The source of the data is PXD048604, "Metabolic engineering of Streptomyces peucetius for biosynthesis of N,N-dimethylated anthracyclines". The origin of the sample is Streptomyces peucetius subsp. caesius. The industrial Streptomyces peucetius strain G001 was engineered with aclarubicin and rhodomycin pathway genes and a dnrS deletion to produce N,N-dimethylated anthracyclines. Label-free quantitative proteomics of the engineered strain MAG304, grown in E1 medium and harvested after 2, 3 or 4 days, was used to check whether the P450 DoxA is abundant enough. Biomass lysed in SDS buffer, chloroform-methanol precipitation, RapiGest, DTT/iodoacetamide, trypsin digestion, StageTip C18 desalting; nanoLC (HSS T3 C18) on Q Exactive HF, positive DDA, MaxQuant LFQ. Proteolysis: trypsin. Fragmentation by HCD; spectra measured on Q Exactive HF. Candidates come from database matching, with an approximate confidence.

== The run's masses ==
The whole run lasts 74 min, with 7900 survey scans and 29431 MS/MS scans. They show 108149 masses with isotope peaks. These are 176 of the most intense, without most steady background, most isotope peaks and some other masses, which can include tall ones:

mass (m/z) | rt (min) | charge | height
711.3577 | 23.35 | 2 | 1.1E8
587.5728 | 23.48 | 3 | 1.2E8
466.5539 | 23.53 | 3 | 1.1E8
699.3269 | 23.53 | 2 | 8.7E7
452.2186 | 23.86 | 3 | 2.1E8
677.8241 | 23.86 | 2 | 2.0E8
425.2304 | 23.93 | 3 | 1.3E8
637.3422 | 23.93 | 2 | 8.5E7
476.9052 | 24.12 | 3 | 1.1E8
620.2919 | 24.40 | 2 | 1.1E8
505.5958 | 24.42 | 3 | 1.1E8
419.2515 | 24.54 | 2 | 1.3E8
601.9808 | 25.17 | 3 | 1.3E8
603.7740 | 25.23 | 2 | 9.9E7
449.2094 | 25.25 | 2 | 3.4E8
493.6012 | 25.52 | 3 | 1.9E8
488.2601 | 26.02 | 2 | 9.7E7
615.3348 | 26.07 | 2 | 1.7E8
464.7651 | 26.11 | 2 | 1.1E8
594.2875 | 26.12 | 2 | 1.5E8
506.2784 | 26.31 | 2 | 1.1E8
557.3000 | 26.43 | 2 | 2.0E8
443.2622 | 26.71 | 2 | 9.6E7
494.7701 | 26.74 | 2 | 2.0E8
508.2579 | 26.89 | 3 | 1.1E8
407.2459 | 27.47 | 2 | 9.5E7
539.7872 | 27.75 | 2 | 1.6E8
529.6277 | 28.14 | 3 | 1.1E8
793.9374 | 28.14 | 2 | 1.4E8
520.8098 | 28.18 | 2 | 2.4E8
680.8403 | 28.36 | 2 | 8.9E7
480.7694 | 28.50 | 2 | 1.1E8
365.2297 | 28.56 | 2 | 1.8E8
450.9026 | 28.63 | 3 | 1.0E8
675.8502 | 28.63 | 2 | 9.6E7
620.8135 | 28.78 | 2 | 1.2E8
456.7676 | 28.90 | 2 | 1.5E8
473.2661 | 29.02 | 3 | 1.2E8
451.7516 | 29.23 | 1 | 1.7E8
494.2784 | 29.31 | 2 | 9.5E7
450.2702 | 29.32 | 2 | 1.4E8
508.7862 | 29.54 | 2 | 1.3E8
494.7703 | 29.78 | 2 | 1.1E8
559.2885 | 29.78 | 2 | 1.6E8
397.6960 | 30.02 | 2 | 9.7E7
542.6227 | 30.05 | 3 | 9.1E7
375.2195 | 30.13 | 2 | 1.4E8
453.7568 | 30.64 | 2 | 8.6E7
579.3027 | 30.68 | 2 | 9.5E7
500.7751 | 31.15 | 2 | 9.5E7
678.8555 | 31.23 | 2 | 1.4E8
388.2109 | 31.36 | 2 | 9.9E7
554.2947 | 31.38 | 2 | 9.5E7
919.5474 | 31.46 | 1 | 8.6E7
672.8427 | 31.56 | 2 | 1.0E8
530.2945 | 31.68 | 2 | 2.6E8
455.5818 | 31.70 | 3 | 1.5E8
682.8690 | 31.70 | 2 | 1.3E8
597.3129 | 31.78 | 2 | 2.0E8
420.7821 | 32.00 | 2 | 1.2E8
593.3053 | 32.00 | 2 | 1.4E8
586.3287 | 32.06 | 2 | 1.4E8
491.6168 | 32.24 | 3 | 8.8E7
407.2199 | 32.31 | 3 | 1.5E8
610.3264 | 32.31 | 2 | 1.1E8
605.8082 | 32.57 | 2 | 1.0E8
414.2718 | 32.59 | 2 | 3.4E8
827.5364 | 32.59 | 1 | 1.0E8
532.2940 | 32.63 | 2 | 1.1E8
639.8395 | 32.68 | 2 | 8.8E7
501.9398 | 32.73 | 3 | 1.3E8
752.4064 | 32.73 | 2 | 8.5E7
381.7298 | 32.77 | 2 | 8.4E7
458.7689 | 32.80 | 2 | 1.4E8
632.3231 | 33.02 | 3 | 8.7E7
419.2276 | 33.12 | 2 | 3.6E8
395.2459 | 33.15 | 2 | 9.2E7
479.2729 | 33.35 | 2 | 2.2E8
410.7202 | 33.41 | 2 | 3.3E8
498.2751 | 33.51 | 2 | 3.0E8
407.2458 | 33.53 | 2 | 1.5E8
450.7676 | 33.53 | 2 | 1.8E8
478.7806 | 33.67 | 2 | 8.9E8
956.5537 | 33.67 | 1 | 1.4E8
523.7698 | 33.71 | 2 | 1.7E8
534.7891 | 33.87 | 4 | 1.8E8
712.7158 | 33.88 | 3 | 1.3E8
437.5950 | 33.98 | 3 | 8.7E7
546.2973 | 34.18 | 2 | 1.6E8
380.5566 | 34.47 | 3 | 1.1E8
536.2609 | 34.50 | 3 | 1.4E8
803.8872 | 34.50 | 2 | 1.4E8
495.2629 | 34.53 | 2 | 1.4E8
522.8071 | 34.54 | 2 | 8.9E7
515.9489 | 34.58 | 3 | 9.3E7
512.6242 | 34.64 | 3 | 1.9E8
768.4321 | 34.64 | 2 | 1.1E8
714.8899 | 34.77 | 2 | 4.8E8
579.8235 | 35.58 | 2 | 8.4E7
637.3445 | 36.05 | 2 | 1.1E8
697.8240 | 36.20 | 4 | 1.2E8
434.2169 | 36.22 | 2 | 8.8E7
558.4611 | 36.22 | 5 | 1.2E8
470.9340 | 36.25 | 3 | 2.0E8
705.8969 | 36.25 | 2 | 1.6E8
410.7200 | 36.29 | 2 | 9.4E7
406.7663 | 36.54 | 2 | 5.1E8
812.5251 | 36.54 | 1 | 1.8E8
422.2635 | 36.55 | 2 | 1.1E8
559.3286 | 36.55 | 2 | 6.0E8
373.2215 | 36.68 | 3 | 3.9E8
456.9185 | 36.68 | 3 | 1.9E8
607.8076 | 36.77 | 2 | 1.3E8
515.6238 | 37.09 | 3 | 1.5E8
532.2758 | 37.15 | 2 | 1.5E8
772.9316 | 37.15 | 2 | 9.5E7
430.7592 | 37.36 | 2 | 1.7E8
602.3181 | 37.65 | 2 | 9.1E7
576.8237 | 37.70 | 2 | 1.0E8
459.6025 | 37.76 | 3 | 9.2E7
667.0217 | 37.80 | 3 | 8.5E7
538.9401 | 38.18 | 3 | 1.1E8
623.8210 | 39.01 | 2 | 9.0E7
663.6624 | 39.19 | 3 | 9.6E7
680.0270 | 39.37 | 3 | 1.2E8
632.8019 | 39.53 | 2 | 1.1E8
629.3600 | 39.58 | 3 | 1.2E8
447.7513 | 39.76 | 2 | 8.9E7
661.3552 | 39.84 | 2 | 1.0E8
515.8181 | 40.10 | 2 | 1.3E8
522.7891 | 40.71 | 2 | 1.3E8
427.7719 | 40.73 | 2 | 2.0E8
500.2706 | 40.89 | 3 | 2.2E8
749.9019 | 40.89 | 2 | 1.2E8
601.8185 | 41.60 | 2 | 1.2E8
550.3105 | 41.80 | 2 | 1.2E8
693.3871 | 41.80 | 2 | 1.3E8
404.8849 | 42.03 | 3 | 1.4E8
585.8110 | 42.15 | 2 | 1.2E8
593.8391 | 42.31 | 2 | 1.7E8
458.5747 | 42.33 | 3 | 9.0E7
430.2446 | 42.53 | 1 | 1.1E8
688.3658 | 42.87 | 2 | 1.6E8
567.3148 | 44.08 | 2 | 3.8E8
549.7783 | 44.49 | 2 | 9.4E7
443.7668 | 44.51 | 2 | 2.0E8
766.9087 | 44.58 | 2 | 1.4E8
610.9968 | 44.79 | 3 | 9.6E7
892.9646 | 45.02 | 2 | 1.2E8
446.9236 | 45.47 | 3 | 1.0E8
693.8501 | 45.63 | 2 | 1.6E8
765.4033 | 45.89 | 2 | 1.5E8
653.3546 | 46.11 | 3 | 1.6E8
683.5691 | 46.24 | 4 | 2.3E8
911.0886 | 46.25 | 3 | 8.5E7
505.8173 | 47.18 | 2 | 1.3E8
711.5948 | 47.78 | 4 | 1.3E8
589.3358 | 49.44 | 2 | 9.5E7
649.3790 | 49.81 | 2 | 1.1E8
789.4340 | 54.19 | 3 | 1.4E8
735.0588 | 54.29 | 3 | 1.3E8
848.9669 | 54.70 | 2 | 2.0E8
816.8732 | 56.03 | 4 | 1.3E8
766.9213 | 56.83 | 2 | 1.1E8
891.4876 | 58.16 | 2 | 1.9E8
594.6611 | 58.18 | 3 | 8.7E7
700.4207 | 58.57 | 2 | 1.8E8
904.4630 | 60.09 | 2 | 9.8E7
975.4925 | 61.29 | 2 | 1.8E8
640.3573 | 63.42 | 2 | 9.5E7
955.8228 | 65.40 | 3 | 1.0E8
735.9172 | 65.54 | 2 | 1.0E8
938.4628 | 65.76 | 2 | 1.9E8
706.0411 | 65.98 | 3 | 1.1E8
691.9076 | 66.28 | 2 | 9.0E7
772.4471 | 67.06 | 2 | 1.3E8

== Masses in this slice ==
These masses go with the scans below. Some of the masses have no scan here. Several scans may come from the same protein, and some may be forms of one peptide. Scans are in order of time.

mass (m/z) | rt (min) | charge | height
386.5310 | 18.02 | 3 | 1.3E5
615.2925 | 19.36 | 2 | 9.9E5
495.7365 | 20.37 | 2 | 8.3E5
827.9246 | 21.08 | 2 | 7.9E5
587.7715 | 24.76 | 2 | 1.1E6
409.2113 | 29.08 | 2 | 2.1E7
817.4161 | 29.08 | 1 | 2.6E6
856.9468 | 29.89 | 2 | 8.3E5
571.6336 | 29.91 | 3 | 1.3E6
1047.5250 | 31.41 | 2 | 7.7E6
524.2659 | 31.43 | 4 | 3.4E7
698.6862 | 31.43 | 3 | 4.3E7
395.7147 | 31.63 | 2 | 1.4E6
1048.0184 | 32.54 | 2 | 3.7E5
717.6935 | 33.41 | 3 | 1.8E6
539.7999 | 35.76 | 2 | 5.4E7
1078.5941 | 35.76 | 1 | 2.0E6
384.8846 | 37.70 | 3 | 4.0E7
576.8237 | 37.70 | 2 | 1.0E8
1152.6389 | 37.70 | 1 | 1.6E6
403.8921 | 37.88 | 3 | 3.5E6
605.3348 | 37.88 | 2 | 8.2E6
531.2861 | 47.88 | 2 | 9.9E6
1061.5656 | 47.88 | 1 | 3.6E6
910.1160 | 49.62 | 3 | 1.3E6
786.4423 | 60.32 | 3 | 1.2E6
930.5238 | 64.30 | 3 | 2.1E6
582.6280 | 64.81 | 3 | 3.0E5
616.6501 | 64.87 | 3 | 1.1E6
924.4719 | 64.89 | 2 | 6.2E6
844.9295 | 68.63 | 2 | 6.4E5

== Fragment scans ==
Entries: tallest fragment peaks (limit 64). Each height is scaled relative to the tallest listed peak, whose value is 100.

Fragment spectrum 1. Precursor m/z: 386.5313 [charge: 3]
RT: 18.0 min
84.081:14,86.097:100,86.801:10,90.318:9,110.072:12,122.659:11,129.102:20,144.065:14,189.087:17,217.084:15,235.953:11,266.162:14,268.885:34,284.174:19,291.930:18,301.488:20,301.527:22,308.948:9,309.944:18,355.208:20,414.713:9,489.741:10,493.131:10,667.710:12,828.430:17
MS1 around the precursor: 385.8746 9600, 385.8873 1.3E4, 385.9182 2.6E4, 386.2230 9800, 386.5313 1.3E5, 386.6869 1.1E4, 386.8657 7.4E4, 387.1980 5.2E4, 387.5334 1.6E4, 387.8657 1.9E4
Peptide call: IDTDGTTVAHK - 60%
What each peak is: 84.081 -> K-NH3 immonium; 86.097 -> L/I immonium; 110.072 -> H immonium; 129.102 -> y1-H2O; 266.162 -> y2-H2O; 284.174 -> y2; 355.208 -> y3; 414.713 -> y8++; 828.430 -> y8

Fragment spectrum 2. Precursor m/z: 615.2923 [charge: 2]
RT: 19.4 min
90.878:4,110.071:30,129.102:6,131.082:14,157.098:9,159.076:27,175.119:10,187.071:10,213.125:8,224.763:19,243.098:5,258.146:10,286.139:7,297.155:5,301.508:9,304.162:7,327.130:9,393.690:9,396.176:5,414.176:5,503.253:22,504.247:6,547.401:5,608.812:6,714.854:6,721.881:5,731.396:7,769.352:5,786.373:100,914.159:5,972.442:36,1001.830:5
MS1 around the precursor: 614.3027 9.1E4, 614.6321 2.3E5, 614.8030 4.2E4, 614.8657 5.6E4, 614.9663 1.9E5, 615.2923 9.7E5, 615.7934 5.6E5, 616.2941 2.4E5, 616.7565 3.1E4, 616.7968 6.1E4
Peptide call: SAVGEPADSSGPR - 90%
What each peak is: 129.102 -> VG-CO internal; 131.082 -> a2; 157.098 -> VG internal; 159.076 -> b2; 175.119 -> y1; 187.071 -> GE internal; 258.146 -> b3; 286.139 -> VGE internal; 297.155 -> b4-H2O; 393.690 -> y8++; 503.253 -> y5; 769.352 -> y8-NH3; 786.373 -> y8; 972.442 -> y10

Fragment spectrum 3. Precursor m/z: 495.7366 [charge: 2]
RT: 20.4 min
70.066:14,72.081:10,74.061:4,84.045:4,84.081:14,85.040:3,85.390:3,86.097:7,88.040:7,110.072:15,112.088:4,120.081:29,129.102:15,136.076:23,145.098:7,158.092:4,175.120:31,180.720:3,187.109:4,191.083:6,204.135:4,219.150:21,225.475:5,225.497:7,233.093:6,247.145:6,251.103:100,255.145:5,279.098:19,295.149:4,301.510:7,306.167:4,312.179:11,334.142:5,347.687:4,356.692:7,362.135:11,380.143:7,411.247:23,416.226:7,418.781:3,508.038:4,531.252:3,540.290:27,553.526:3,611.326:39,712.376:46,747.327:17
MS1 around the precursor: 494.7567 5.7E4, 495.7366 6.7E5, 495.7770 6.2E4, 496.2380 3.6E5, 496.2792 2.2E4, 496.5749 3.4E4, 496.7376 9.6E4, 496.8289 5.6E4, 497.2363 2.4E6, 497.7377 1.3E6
Peptide call: DYTAEVHR - 99%
What each peak is: 72.081 -> V immonium; 74.061 -> T immonium; 84.045 -> E-H2O immonium; 88.040 -> a1; 110.072 -> H immonium; 112.088 -> R-NH3 immonium; 136.076 -> Y immonium; 158.092 -> y1-NH3; 175.120 -> y1; 251.103 -> a2; 279.098 -> b2; 295.149 -> y2-NH3; 306.167 -> y5++; 312.179 -> y2; 347.687 -> y6-H2O++; 356.692 -> y6++; 362.135 -> b3-H2O; 380.143 -> b3; 411.247 -> y3; 540.290 -> y4; 611.326 -> y5; 712.376 -> y6

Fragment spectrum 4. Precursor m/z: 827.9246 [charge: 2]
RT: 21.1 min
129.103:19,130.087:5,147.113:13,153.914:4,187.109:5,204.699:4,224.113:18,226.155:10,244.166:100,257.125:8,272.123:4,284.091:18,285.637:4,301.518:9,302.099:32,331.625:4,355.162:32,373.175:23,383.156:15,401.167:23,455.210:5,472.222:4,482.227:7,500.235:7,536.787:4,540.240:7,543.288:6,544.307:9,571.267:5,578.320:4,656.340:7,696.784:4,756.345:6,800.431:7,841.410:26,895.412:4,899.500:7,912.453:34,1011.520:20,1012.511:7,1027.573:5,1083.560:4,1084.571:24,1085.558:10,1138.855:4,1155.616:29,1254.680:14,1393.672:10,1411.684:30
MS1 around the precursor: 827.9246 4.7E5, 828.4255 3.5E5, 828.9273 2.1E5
Peptide call: EGDVVAGQVQQGKDPK - 99%
What each peak is: 129.103 -> y1-H2O; 130.087 -> y1-NH3; 147.113 -> y1; 226.155 -> y2-H2O; 244.166 -> y2; 257.125 -> QQ internal; 272.123 -> GDV internal; 284.091 -> b3-H2O; 302.099 -> b3; 373.175 -> a4; 383.156 -> b4-H2O; 401.167 -> b4; 482.227 -> b5-H2O; 500.235 -> b5; 544.307 -> y5; 571.267 -> b6; 578.320 -> y11++; 756.345 -> b8; 800.431 -> y7; 899.500 -> y8; 1027.573 -> y9; 1084.571 -> y10; 1155.616 -> y11; 1254.680 -> y12; 1393.672 -> b14-H2O; 1411.684 -> b14

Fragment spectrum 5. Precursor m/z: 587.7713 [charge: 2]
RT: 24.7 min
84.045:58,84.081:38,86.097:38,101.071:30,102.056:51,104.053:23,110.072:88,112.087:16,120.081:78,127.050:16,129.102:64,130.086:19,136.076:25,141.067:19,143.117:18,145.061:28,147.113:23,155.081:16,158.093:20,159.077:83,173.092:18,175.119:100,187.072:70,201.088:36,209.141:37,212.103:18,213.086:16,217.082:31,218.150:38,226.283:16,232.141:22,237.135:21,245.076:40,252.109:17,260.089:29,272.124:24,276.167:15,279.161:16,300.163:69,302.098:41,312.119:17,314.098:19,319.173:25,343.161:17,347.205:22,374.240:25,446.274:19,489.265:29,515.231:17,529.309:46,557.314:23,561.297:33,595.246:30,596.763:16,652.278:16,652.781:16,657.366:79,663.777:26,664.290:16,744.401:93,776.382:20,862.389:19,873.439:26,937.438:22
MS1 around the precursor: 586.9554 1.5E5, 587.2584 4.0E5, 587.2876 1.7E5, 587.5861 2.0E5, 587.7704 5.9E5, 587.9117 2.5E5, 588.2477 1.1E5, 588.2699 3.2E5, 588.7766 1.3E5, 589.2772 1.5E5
Peptide call: DADESAGPLSGR - 99%
What each peak is: 84.045 -> E-H2O immonium; 86.097 -> L/I immonium; 102.056 -> E immonium; 112.087 -> R-NH3 immonium; 158.093 -> y1-NH3; 159.077 -> a2; 175.119 -> y1; 187.072 -> b2; 232.141 -> y2; 302.098 -> b3; 319.173 -> y3; 529.309 -> y5; 657.366 -> y7; 744.401 -> y8; 873.439 -> y9

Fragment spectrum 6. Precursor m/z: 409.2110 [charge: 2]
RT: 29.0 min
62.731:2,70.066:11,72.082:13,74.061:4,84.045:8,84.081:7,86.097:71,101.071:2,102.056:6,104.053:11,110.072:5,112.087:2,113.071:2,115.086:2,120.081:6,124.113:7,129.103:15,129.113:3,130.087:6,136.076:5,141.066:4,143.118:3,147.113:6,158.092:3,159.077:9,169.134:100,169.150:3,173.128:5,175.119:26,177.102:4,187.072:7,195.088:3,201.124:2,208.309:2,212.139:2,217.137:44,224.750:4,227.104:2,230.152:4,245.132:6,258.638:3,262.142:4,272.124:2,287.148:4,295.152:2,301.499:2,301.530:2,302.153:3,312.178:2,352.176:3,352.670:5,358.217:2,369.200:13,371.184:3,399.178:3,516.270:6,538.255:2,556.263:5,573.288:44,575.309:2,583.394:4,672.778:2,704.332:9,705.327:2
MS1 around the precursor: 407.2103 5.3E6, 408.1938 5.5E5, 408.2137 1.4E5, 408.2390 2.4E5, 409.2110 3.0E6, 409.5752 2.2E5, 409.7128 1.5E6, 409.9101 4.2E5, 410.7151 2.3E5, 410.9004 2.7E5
Peptide call: LMGFGHR - 99%
Source protein: Citrate synthase (OGH68_12335, A0ABY6I8L1)
What each peak is: 86.097 -> L/I immonium; 104.053 -> M immonium; 110.072 -> H immonium; 112.087 -> R-NH3 immonium; 120.081 -> F immonium; 129.113 -> R immonium; 158.092 -> y1-NH3; 175.119 -> y1; 195.088 -> GH internal; 217.137 -> a2; 245.132 -> b2; 258.638 -> y4++; 287.148 -> y5++; 295.152 -> y2-NH3; 302.153 -> b3; 312.178 -> y2; 352.176 -> y3-NH3; 352.670 -> y6++; 369.200 -> y3; 399.178 -> GFGH internal; 516.270 -> y4; 556.263 -> y5-NH3; 573.288 -> y5; 704.332 -> y6

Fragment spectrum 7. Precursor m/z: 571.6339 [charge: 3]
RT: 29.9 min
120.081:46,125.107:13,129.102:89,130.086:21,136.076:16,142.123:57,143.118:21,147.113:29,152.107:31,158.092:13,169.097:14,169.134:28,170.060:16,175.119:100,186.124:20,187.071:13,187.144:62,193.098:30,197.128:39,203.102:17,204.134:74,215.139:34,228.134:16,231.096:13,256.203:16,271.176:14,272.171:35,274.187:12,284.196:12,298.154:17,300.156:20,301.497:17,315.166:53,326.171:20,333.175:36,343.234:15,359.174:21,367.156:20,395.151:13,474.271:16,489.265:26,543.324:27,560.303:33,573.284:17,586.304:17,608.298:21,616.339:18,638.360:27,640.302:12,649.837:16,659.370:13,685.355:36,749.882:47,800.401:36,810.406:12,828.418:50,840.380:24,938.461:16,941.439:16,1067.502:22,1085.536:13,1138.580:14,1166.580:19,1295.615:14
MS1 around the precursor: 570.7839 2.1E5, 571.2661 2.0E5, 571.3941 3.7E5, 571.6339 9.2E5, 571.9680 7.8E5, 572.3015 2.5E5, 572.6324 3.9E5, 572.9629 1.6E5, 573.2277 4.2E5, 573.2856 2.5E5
Peptide call: LTEAGRPVDDVAGVEGK - 99%
What each peak is: 129.102 -> y1-H2O; 130.086 -> y1-NH3; 147.113 -> y1; 186.124 -> y2-H2O; 187.144 -> a2; 197.128 -> b2-H2O; 204.134 -> y2; 215.139 -> b2; 228.134 -> VAG internal; 315.166 -> y3-H2O; 326.171 -> b3-H2O; 333.175 -> y3; 489.265 -> y5; 560.303 -> y6; 649.837 -> y13++; 659.370 -> y7; 685.355 -> y14++; 749.882 -> y15++; 800.401 -> y16++; 1085.536 -> y11

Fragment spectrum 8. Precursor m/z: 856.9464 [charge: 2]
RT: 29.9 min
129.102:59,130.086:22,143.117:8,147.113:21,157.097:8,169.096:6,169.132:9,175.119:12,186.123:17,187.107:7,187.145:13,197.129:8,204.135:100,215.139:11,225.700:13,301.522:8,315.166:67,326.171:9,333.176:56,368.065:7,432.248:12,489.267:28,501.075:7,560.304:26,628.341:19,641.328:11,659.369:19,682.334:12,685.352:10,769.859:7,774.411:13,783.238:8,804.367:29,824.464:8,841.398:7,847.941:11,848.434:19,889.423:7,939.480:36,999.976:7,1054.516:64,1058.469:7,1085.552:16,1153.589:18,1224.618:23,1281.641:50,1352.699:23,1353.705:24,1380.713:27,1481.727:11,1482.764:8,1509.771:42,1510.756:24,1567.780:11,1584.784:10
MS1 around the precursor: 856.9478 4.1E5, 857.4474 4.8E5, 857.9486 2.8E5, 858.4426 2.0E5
Same neutral mass as scan 7, at another charge and at about the same time. Shared peaks include that scan's y1, y2, y3, y5, y6, y7, y11 and y14++.
Peptide call: LTEAGRPVDDVAGVEGK - 99%
What each peak is: 129.102 -> y1-H2O; 130.086 -> y1-NH3; 147.113 -> y1; 157.097 -> GV internal; 186.123 -> y2-H2O; 187.107 -> y2-NH3; 187.145 -> a2; 197.129 -> b2-H2O; 204.135 -> y2; 215.139 -> b2; 315.166 -> y3-H2O; 326.171 -> b3-H2O; 333.176 -> y3; 432.248 -> y4; 489.267 -> y5; 560.304 -> y6; 628.341 -> b6; 641.328 -> b13++; 659.369 -> y7; 682.334 -> b14-NH3++; 685.352 -> y14++; 774.411 -> y8; 824.464 -> b8; 847.941 -> precursor-H2O++; 848.434 -> precursor-NH3++; 889.423 -> y9; 939.480 -> b9; 1054.516 -> b10; 1085.552 -> y11; 1153.589 -> b11; 1224.618 -> b12; 1281.641 -> b13; 1352.699 -> y14-NH3; 1353.705 -> y14-NH3 13C; 1380.713 -> b14; 1481.727 -> y15-NH3; 1509.771 -> b15

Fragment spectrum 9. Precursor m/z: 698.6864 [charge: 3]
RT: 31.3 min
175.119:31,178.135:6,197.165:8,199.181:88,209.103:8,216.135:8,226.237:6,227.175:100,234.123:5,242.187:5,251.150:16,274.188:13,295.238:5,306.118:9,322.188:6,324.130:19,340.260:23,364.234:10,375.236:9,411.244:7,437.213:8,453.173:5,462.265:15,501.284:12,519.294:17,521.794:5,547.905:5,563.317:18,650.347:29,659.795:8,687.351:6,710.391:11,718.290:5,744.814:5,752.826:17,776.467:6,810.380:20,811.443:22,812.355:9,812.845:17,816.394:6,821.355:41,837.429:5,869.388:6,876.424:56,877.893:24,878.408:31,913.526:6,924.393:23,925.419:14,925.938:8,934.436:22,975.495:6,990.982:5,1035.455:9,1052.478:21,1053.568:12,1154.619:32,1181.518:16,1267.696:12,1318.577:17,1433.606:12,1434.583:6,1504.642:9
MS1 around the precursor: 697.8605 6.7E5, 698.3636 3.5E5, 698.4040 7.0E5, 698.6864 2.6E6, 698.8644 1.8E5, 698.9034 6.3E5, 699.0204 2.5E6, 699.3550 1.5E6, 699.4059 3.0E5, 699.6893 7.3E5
Peptide call: LLILHADHEQNC[Carbamidomethyl]STSTVR - 99%
Source protein: Citrate synthase (OGH68_12335, A0ABY6I8L1)
What each peak is: 175.119 -> y1; 199.181 -> a2; 209.103 -> HA internal; 227.175 -> b2; 251.150 -> LH internal; 274.188 -> y2; 322.188 -> LHA internal; 324.130 -> HAD internal; 340.260 -> b3; 364.234 -> ILH internal; 375.236 -> y3; 437.213 -> LHAD internal; 453.173 -> ADHE internal; 462.265 -> y4; 521.794 -> b9++; 563.317 -> y5; 650.347 -> y6; 659.795 -> y11++; 752.826 -> y13++; 776.467 -> b7; 810.380 -> y7; 812.355 -> y14-H2O++; 812.845 -> y14-NH3++; 821.355 -> y14++; 869.388 -> y15-NH3++; 877.893 -> y15++; 913.526 -> b8; 934.436 -> y16++; 990.982 -> y17++; 1035.455 -> y9-NH3; 1052.478 -> y9; 1181.518 -> y10; 1318.577 -> y11; 1433.606 -> y12; 1504.642 -> y13

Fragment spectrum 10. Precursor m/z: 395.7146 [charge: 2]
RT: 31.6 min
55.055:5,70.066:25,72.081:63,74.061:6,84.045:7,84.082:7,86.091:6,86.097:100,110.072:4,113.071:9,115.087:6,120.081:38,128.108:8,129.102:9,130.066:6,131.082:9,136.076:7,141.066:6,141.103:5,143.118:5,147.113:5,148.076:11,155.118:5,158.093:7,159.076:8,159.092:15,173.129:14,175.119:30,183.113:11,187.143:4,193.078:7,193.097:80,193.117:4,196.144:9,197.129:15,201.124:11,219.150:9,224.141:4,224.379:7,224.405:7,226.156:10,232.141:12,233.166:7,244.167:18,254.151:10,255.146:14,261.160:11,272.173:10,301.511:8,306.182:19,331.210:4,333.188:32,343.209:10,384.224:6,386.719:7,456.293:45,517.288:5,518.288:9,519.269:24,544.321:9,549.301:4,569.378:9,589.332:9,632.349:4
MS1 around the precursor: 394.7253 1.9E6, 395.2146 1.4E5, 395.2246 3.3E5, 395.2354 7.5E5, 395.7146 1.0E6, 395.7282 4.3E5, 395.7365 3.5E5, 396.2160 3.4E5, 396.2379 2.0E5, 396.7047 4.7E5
Peptide call: GTLWTGR - 85%
What each peak is: 74.061 -> T immonium; 86.097 -> L/I immonium; 131.082 -> a2; 141.066 -> b2-H2O; 158.093 -> y1-NH3; 159.076 -> b2; 159.092 -> W immonium; 175.119 -> y1; 232.141 -> y2; 244.167 -> a3; 254.151 -> b3-H2O; 333.188 -> y3; 519.269 -> y4; 632.349 -> y5

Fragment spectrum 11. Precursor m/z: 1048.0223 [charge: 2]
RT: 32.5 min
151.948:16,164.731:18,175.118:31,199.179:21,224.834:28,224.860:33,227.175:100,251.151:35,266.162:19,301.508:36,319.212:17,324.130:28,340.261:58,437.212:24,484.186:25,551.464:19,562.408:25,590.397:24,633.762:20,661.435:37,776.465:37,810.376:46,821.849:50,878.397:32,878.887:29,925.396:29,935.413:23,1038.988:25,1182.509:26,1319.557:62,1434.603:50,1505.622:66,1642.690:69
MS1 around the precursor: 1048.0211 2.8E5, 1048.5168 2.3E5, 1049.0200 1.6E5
Compared with scan 9, the neutral mass is about 0.99 Da heavier. Shared peaks include that scan's b2, b3, b7, y1 and y7. Moved by the same mass, divided by the ion's charge: scan 9's y10 to 1182.509, y11 to 1319.557, y12 to 1434.603, y13 to 1505.622, y14++ to 821.849.
Peptide call: LLILHADHEQN[Deamidated]C[Carbamidomethyl]STSTVR - 98%
Source protein: Citrate synthase (OGH68_12335, A0ABY6I8L1)
What each peak is: 175.118 -> y1; 199.179 -> a2; 227.175 -> b2; 251.151 -> LH internal; 324.130 -> HAD internal; 340.261 -> b3; 437.212 -> LHAD internal; 562.408 -> a5; 590.397 -> b5; 661.435 -> b6; 776.465 -> b7; 810.376 -> y7; 821.849 -> y14++; 878.397 -> y15++; 925.396 -> y8; 1182.509 -> y10; 1319.557 -> y11; 1434.603 -> y12; 1505.622 -> y13; 1642.690 -> y14

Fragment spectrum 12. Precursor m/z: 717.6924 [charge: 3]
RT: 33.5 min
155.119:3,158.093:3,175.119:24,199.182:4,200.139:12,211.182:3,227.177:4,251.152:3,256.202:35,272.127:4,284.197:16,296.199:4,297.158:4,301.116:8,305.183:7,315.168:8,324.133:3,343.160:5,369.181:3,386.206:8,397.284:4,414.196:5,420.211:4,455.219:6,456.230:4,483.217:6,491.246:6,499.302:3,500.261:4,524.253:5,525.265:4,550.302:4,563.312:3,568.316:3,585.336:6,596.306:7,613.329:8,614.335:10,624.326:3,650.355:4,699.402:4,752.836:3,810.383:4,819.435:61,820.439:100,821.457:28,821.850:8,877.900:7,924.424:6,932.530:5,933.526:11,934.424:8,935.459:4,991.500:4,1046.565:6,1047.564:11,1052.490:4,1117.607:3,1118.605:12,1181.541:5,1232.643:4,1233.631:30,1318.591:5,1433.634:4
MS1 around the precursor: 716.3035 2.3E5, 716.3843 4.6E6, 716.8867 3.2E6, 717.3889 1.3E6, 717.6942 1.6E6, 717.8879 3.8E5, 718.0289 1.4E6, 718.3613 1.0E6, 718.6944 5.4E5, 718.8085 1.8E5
Against scan 9, the neutral mass is about 57.02 Da heavier. Shared peaks include scan 9's y7, y9, y10, y11, y12, y13++, y15++ and y16++. Moved by the same mass, divided by the ion's charge: that scan's b2 to 284.197, b3 to 397.284, b9++ to 550.302.
Peptide call: [Carbamidomethyl]-LLILHADHEQNC[Carbamidomethyl]STSTVR - 70%
Source protein: Citrate synthase (OGH68_12335, A0ABY6I8L1), if the peptide is right
What each peak is: 158.093 -> y1-NH3; 175.119 -> y1; 256.202 -> a2; 284.197 -> b2; 324.133 -> HAD internal; 397.284 -> b3; 550.302 -> b9++; 563.312 -> y5; 614.335 -> b10++; 650.355 -> y6; 752.836 -> y13++; 810.383 -> y7; 877.900 -> y15++; 924.424 -> y8; 934.424 -> y16++; 1052.490 -> y9; 1181.541 -> y10; 1318.591 -> y11; 1433.634 -> y12

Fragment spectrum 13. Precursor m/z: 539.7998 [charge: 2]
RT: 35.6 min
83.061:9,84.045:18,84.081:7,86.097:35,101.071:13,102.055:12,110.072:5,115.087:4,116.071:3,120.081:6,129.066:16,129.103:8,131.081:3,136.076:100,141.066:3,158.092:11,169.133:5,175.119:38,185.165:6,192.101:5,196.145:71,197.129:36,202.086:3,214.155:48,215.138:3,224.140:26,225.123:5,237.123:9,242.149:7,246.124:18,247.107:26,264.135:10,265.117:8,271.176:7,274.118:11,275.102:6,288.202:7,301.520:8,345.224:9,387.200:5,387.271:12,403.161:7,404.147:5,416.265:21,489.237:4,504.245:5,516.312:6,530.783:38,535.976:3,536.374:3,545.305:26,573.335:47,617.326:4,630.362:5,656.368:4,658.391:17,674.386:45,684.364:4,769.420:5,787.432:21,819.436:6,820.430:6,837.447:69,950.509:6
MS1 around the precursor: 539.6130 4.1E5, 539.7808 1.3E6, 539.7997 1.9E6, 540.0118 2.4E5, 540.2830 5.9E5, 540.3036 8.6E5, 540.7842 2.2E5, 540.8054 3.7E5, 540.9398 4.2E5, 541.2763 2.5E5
Peptide call: QIYTGEVLR - 99%
Source protein: Citrate synthase (OGH68_12335, A0ABY6I8L1)
What each peak is: 84.045 -> E-H2O immonium; 86.097 -> L/I immonium; 101.071 -> a1; 102.055 -> E immonium; 136.076 -> Y immonium; 158.092 -> y1-NH3; 175.119 -> y1; 214.155 -> a2; 224.140 -> b2-H2O; 225.123 -> b2-NH3; 237.123 -> YT-CO internal; 242.149 -> b2; 247.107 -> YT-H2O internal; 265.117 -> YT internal; 271.176 -> y2-NH3; 288.202 -> y2; 387.200 -> b3-H2O; 387.271 -> y3; 489.237 -> b4-NH3; 516.312 -> y4; 573.335 -> y5; 656.368 -> y6-H2O; 674.386 -> y6; 819.436 -> y7-H2O; 820.430 -> y7-NH3; 837.447 -> y7

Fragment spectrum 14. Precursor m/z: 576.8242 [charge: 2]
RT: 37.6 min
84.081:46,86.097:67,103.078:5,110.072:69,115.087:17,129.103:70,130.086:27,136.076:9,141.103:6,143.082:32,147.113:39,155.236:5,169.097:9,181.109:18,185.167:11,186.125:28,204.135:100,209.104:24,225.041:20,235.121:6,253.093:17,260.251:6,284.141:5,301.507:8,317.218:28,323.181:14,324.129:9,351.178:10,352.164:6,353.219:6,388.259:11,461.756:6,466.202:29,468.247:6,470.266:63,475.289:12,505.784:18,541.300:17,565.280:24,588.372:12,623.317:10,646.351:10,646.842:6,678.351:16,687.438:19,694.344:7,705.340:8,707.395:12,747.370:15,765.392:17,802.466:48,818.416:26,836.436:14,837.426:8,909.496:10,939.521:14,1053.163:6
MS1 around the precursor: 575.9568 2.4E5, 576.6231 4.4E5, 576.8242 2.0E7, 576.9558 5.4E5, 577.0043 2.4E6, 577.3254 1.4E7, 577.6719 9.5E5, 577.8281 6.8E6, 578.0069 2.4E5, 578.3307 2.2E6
Peptide call: AAAHDVLSALGK - 99%
Source protein: Citrate synthase (OGH68_12335, A0ABY6I8L1)
What each peak is: 84.081 -> K-NH3 immonium; 86.097 -> L/I immonium; 110.072 -> H immonium; 115.087 -> a2; 129.103 -> y1-H2O; 130.086 -> y1-NH3; 143.082 -> b2; 147.113 -> y1; 181.109 -> AH-CO internal; 186.125 -> a3; 204.135 -> y2; 209.104 -> AH internal; 253.093 -> HD internal; 317.218 -> y3; 323.181 -> a4; 324.129 -> AHD internal; 351.178 -> b4; 352.164 -> HDV internal; 388.259 -> y4; 461.756 -> y9-NH3++; 466.202 -> b5; 470.266 -> y9++; 475.289 -> y5; 505.784 -> y10++; 541.300 -> y11++; 565.280 -> b6; 588.372 -> y6; 678.351 -> b7; 687.438 -> y7; 747.370 -> b8-H2O; 765.392 -> b8; 802.466 -> y8; 818.416 -> b9-H2O; 836.436 -> b9; 939.521 -> y9

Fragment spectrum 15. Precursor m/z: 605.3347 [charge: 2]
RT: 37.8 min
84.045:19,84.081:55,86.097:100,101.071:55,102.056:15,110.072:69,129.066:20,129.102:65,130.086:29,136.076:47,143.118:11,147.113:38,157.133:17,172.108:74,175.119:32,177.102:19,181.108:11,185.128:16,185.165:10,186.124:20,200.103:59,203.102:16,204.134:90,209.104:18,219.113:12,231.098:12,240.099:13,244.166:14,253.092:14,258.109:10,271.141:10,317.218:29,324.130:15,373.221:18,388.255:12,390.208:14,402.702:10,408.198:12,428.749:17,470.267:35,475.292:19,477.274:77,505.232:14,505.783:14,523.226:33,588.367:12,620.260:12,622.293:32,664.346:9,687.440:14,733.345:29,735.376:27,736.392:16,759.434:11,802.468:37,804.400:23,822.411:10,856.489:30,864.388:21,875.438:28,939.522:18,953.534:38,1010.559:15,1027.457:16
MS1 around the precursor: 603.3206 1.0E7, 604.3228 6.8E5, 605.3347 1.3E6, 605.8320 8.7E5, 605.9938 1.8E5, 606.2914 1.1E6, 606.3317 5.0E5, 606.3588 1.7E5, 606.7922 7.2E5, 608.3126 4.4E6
Against scan 14, the neutral mass is about 57.02 Da heavier. Shared peaks include that scan's y4, y5, y6, y7, y8, y9, y9++ and y10++. Shifted by that mass: scan 14's b2 to 200.103, b4 to 408.198, b5 to 523.226, b6 to 622.293, b7 to 735.376.
Peptide call: [Carbamidomethyl]-AAAHDVLSALGK - 85%
Source protein: Citrate synthase (OGH68_12335, A0ABY6I8L1)
What each peak is: 84.081 -> K-NH3 immonium; 86.097 -> L/I immonium; 101.071 -> a1; 110.072 -> H immonium; 129.066 -> b1; 129.102 -> y1-H2O; 130.086 -> y1-NH3; 147.113 -> y1; 157.133 -> AL-CO internal; 172.108 -> a2; 181.108 -> AH-CO internal; 185.128 -> AL internal; 186.124 -> y2-H2O; 200.103 -> b2; 204.134 -> y2; 209.104 -> AH internal; 253.092 -> HD internal; 271.141 -> b3; 317.218 -> y3; 324.130 -> AHD internal; 388.255 -> y4; 402.702 -> b8-H2O++; 408.198 -> b4; 470.267 -> y9++; 475.292 -> y5; 505.783 -> y10++; 523.226 -> b5; 588.367 -> y6; 622.293 -> b6; 687.440 -> y7; 735.376 -> b7; 802.468 -> y8; 804.400 -> b8-H2O; 822.411 -> b8; 875.438 -> b9-H2O; 939.522 -> y9; 1010.559 -> y10

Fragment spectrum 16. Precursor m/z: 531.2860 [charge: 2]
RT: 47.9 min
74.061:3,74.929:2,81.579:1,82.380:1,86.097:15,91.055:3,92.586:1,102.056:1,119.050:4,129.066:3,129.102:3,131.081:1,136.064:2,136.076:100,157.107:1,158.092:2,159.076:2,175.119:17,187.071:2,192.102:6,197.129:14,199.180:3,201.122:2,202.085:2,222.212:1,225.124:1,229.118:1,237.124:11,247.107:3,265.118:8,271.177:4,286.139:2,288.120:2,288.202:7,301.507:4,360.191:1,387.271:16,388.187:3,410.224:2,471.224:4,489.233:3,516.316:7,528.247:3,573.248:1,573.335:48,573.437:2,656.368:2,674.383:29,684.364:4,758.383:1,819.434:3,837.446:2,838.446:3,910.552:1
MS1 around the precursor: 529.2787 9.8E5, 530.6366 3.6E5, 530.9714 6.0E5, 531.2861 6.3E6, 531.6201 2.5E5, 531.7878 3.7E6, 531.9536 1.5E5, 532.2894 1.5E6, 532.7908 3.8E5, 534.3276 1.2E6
Relative to scan 13, this peptide measures about 17.03 Da lighter. Recurring here: scan 13's y1, y2, y3, y4, y5, y6 and y7. Moved by the same mass: that scan's b2 to 225.124.
Peptide call: [Gln->pyro-Glu]-QIYTGEVLR - 99%
Source protein: Citrate synthase (OGH68_12335, A0ABY6I8L1)
What each peak is: 74.061 -> T immonium; 86.097 -> L/I immonium; 102.056 -> E immonium; 131.081 -> TG-CO internal; 136.076 -> Y immonium; 157.107 -> y1-H2O; 158.092 -> y1-NH3; 159.076 -> TG internal; 175.119 -> y1; 187.071 -> GE internal; 197.129 -> a2; 201.122 -> EV-CO internal; 225.124 -> b2; 229.118 -> EV internal; 237.124 -> YT-CO internal; 247.107 -> YT-H2O internal; 265.118 -> YT internal; 271.177 -> y2-NH3; 286.139 -> GEV internal; 288.120 -> TGE internal; 288.202 -> y2; 360.191 -> a3; 387.271 -> y3; 388.187 -> b3; 410.224 -> y7-H2O++; 471.224 -> b4-H2O; 489.233 -> b4; 516.316 -> y4; 528.247 -> b5-H2O; 573.335 -> y5; 656.368 -> y6-H2O; 674.383 -> y6; 819.434 -> y7-H2O; 837.446 -> y7

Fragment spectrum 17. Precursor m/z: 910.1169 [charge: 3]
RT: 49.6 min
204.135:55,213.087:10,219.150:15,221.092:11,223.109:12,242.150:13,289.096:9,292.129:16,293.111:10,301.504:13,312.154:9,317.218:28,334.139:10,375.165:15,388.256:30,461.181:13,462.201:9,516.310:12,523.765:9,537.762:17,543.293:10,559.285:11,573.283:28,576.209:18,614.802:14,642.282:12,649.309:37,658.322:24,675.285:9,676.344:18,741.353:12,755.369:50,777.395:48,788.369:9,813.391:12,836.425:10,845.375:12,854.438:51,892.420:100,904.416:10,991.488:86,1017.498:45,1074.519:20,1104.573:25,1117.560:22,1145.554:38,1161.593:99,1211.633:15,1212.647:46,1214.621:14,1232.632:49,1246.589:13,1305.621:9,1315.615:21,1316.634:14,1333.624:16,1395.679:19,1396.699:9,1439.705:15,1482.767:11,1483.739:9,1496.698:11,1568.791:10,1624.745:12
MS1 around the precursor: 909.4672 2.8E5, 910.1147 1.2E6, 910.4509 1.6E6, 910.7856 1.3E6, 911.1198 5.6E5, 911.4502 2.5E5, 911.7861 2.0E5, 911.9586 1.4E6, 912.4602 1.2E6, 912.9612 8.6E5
Peptide call: LGSREPDVYGATSYAGLVDTC[Carbamidomethyl]QALGK - 99%
What each peak is: 204.135 -> y2; 213.087 -> PD internal; 221.092 -> YG internal; 242.150 -> AGL internal; 289.096 -> C[Carbamidomethyl]Q internal; 292.129 -> YGA internal; 312.154 -> PDV internal; 317.218 -> y3; 388.256 -> y4; 461.181 -> TC[Carbamidomethyl]QA internal; 516.310 -> y5; 537.762 -> b10++; 543.293 -> b5; 573.283 -> b11++; 614.802 -> b12-H2O++; 658.322 -> b13-H2O++; 676.344 -> y6; 755.369 -> b7; 777.395 -> y7; 836.425 -> b8-H2O; 854.438 -> b8; 892.420 -> y8; 991.488 -> y9; 1017.498 -> b9; 1074.519 -> b10; 1104.573 -> y10; 1117.560 -> a11; 1145.554 -> b11; 1161.593 -> y11; 1214.621 -> y12-H2O; 1232.632 -> y12; 1246.589 -> b12; 1315.615 -> b13-H2O; 1333.624 -> b13; 1395.679 -> y13; 1496.698 -> b14; 1624.745 -> b16

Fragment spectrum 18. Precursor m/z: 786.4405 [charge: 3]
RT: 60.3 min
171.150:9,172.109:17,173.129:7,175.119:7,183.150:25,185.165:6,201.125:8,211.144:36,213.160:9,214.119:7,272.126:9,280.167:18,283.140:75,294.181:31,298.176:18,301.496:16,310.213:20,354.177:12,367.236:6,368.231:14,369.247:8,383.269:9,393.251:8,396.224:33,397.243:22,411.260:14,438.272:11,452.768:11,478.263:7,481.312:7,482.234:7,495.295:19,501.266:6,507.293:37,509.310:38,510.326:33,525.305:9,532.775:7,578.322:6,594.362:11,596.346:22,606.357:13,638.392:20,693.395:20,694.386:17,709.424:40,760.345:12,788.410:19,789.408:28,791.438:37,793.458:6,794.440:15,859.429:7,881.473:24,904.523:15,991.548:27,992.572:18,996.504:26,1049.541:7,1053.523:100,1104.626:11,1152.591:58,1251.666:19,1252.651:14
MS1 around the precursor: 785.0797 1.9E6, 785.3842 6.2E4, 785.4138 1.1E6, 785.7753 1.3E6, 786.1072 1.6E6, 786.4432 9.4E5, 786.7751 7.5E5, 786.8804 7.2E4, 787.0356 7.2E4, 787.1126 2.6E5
Peptide call: ISPLVGAAPGQIVVGDSTSVNVFK isolated at M+2 - 99%
What each peak is: 173.129 -> a2; 183.150 -> PL-CO internal; 185.165 -> LV-CO internal; 201.125 -> b2; 211.144 -> PL internal; 213.160 -> LV internal; 214.119 -> VN internal; 272.126 -> VGD internal; 280.167 -> b3-H2O; 283.140 -> PGQ internal; 294.181 -> y2; 298.176 -> b3; 310.213 -> PLV internal; 354.177 -> APGQ internal; 367.236 -> PLVG internal; 369.247 -> IVVG internal; 393.251 -> y3; 396.224 -> PGQI internal; 397.243 -> SPLV internal; 411.260 -> b4; 438.272 -> PLVGA internal; 495.295 -> PGQIV internal; 507.293 -> y4; 509.310 -> PLVGAA internal; 510.326 -> b5; 594.362 -> PGQIVV internal; 606.357 -> y5; 638.392 -> b7; 693.395 -> y6; 709.424 -> b8; 794.440 -> y7; 881.473 -> y8; 991.548 -> b11; 996.504 -> y9; 1053.523 -> y10; 1104.626 -> b12; 1152.591 -> y11; 1251.666 -> y12

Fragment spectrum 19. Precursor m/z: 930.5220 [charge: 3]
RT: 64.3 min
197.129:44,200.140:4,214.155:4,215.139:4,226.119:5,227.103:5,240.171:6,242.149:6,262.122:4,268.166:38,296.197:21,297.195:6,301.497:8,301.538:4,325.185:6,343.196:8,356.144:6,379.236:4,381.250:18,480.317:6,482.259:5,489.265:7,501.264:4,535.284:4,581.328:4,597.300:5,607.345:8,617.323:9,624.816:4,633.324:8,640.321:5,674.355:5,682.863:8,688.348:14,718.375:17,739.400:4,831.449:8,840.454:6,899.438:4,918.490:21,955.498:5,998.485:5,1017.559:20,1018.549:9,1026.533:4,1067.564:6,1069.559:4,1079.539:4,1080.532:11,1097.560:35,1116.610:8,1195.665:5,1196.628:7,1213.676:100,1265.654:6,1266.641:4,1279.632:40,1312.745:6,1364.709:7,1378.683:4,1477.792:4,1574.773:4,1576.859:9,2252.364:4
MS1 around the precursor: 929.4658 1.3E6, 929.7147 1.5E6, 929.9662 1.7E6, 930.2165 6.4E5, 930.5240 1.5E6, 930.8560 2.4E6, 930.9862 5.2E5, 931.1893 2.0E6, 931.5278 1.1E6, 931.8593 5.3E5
Peptide call: AKVDSPTNQGVPAVLVPVVSLTQDNIK - 99%
What each peak is: 197.129 -> VP internal; 200.140 -> b2; 215.139 -> LT internal; 268.166 -> VPA internal; 296.197 -> VPV internal; 325.185 -> GVPA internal; 343.196 -> KVD internal; 381.250 -> PAVL internal; 480.317 -> PAVLV internal; 489.265 -> y4; 501.264 -> b5; 597.300 -> PTNQGV internal; 607.345 -> y11++; 617.323 -> y5; 624.816 -> b13-NH3++; 633.324 -> b13++; 674.355 -> b14-NH3++; 682.863 -> b14++; 718.375 -> y6; 739.400 -> b15++; 831.449 -> y7; 918.490 -> y8; 998.485 -> b10; 1017.559 -> y9; 1069.559 -> a11; 1079.539 -> b11-H2O; 1080.532 -> b11-NH3; 1097.560 -> b11; 1116.610 -> y10; 1195.665 -> y11-H2O; 1213.676 -> y11; 1265.654 -> b13; 1312.745 -> y12; 1364.709 -> b14; 1477.792 -> b15; 1576.859 -> b16

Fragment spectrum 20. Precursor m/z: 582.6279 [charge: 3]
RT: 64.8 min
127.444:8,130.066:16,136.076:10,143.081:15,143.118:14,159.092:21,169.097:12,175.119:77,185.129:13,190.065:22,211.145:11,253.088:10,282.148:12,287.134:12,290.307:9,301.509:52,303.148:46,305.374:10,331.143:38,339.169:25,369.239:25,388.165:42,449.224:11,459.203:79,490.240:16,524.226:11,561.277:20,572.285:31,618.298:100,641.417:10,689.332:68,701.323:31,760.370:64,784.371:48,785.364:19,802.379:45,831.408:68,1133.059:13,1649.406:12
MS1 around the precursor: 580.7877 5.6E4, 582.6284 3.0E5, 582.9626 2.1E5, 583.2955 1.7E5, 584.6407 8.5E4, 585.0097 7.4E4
Peptide call: [Carbamidomethyl]-C[Carbamidomethyl]LGALETLAAAGAWER - 75%
What each peak is: 143.081 -> AA internal; 159.092 -> W immonium; 175.119 -> y1; 185.129 -> AL internal; 190.065 -> a1; 287.134 -> y2-NH3; 303.148 -> a2; 331.143 -> b2; 388.165 -> b3; 459.203 -> b4; 490.240 -> y3; 561.277 -> y4; 572.285 -> b5; 618.298 -> y5; 689.332 -> y6; 701.323 -> b6; 760.370 -> y7; 784.371 -> b7-H2O; 802.379 -> b7; 831.408 -> y8

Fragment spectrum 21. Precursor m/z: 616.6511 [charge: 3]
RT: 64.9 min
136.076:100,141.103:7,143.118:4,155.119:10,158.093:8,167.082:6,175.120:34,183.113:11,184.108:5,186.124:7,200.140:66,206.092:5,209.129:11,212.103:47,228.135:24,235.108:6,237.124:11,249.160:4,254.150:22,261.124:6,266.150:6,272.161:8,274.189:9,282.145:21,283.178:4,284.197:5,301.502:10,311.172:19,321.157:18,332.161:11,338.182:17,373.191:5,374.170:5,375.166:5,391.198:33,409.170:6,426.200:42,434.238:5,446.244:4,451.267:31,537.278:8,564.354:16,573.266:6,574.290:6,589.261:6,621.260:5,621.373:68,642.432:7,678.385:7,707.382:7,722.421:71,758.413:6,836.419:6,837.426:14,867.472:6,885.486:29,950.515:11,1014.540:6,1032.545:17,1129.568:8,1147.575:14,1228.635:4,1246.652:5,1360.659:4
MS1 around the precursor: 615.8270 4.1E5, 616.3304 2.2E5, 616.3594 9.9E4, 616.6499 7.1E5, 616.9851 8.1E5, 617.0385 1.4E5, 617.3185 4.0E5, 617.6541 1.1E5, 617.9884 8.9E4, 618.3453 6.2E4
Peptide call: NLYPNVDFYTGLIYR - 99%
Source protein: Citrate synthase (OGH68_12335, A0ABY6I8L1)
What each peak is: 136.076 -> Y immonium; 158.093 -> y1-NH3; 175.120 -> y1; 184.108 -> PN-CO internal; 200.140 -> a2; 212.103 -> PN internal; 228.135 -> b2; 254.150 -> TGL-H2O internal; 261.124 -> YP internal; 272.161 -> TGL internal; 284.197 -> GLI internal; 311.172 -> PNV internal; 321.157 -> y2-NH3; 338.182 -> y2; 373.191 -> b3-H2O; 374.170 -> b3-NH3; 375.166 -> YPN internal; 391.198 -> b3; 426.200 -> PNVD internal; 434.238 -> y3-NH3; 451.267 -> y3; 564.354 -> y4; 573.266 -> PNVDF internal; 574.290 -> y9++; 621.373 -> y5; 722.421 -> y6; 867.472 -> y7-H2O; 885.486 -> y7; 1014.540 -> y8-H2O; 1032.545 -> y8; 1129.568 -> y9-H2O; 1147.575 -> y9; 1228.635 -> y10-H2O; 1246.652 -> y10

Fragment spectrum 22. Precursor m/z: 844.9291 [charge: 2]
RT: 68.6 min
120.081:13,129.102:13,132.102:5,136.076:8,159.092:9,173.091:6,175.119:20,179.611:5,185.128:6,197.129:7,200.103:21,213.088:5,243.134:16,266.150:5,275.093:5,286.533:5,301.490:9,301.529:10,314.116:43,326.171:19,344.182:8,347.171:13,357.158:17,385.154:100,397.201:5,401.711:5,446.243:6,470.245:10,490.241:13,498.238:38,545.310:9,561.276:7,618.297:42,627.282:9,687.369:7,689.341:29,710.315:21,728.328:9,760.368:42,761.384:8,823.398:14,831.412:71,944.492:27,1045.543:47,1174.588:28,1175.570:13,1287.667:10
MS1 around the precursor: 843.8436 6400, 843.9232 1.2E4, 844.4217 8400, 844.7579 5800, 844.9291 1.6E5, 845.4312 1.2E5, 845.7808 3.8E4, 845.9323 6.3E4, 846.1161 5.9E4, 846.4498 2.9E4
Peptide call: C[Carbamidomethyl]LGALETLAAAGAWER - 99%
What each peak is: 159.092 -> W immonium; 175.119 -> y1; 185.128 -> AL internal; 200.103 -> AAG internal; 243.134 -> LE internal; 326.171 -> LET-H2O internal; 344.182 -> LET internal; 490.241 -> y3; 561.276 -> y4; 618.297 -> y5; 689.341 -> y6; 760.368 -> y7; 831.412 -> y8; 944.492 -> y9; 1045.543 -> y10; 1174.588 -> y11; 1287.667 -> y12

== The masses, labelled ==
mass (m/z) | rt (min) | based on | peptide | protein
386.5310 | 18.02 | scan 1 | IDTDGTTVAHK (uncertain) | -
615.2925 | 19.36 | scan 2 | SAVGEPADSSGPR | -
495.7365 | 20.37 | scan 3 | DYTAEVHR | -
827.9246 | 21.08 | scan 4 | EGDVVAGQVQQGKDPK | -
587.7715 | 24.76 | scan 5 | DADESAGPLSGR | -
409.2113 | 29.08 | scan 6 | LMGFGHR | Citrate synthase (A0ABY6I8L1)
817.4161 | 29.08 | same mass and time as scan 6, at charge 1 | LMGFGHR | Citrate synthase (A0ABY6I8L1)
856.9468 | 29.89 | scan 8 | LTEAGRPVDDVAGVEGK | -
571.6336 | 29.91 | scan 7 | LTEAGRPVDDVAGVEGK | -
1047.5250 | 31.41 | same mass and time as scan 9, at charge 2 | LLILHADHEQNC[Carbamidomethyl]STSTVR | Citrate synthase (A0ABY6I8L1)
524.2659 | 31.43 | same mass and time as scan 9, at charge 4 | LLILHADHEQNC[Carbamidomethyl]STSTVR | Citrate synthase (A0ABY6I8L1)
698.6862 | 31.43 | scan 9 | LLILHADHEQNC[Carbamidomethyl]STSTVR | Citrate synthase (A0ABY6I8L1)
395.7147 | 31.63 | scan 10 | GTLWTGR | -
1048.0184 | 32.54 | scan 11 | LLILHADHEQN[Deamidated]C[Carbamidomethyl]STSTVR | Citrate synthase (A0ABY6I8L1)
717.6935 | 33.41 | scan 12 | [Carbamidomethyl]-LLILHADHEQNC[Carbamidomethyl]STSTVR (uncertain) | Citrate synthase (A0ABY6I8L1), if the peptide is right
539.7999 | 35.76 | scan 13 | QIYTGEVLR | Citrate synthase (A0ABY6I8L1)
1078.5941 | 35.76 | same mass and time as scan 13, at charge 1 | QIYTGEVLR | Citrate synthase (A0ABY6I8L1)
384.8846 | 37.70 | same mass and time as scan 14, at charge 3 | AAAHDVLSALGK | Citrate synthase (A0ABY6I8L1)
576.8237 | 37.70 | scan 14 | AAAHDVLSALGK | Citrate synthase (A0ABY6I8L1)
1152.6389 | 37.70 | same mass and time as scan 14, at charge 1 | AAAHDVLSALGK | Citrate synthase (A0ABY6I8L1)
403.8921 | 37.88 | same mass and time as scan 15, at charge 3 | [Carbamidomethyl]-AAAHDVLSALGK | Citrate synthase (A0ABY6I8L1)
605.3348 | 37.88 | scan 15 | [Carbamidomethyl]-AAAHDVLSALGK | Citrate synthase (A0ABY6I8L1)
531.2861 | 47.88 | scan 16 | [Gln->pyro-Glu]-QIYTGEVLR | Citrate synthase (A0ABY6I8L1)
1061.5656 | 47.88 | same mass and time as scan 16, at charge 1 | [Gln->pyro-Glu]-QIYTGEVLR | Citrate synthase (A0ABY6I8L1)
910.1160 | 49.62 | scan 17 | LGSREPDVYGATSYAGLVDTC[Carbamidomethyl]QALGK | -
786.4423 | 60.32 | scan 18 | ISPLVGAAPGQIVVGDSTSVNVFK isolated at M+2 | -
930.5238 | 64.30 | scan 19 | AKVDSPTNQGVPAVLVPVVSLTQDNIK | -
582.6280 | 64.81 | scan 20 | [Carbamidomethyl]-C[Carbamidomethyl]LGALETLAAAGAWER (uncertain) | -
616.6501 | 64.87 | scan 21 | NLYPNVDFYTGLIYR | Citrate synthase (A0ABY6I8L1)
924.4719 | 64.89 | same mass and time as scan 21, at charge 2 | NLYPNVDFYTGLIYR | Citrate synthase (A0ABY6I8L1)
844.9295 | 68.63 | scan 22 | C[Carbamidomethyl]LGALETLAAAGAWER | -

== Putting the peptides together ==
- Scans 6, 9, 11, 13, 14, 15, 16 and 21: 5 peptides of Citrate synthase (OGH68_12335, A0ABY6I8L1). These scans cover residues 223-240, 302-308, 322-333, 358-372 and 413-421 of its 429 residues. Scan 12 may belong here too.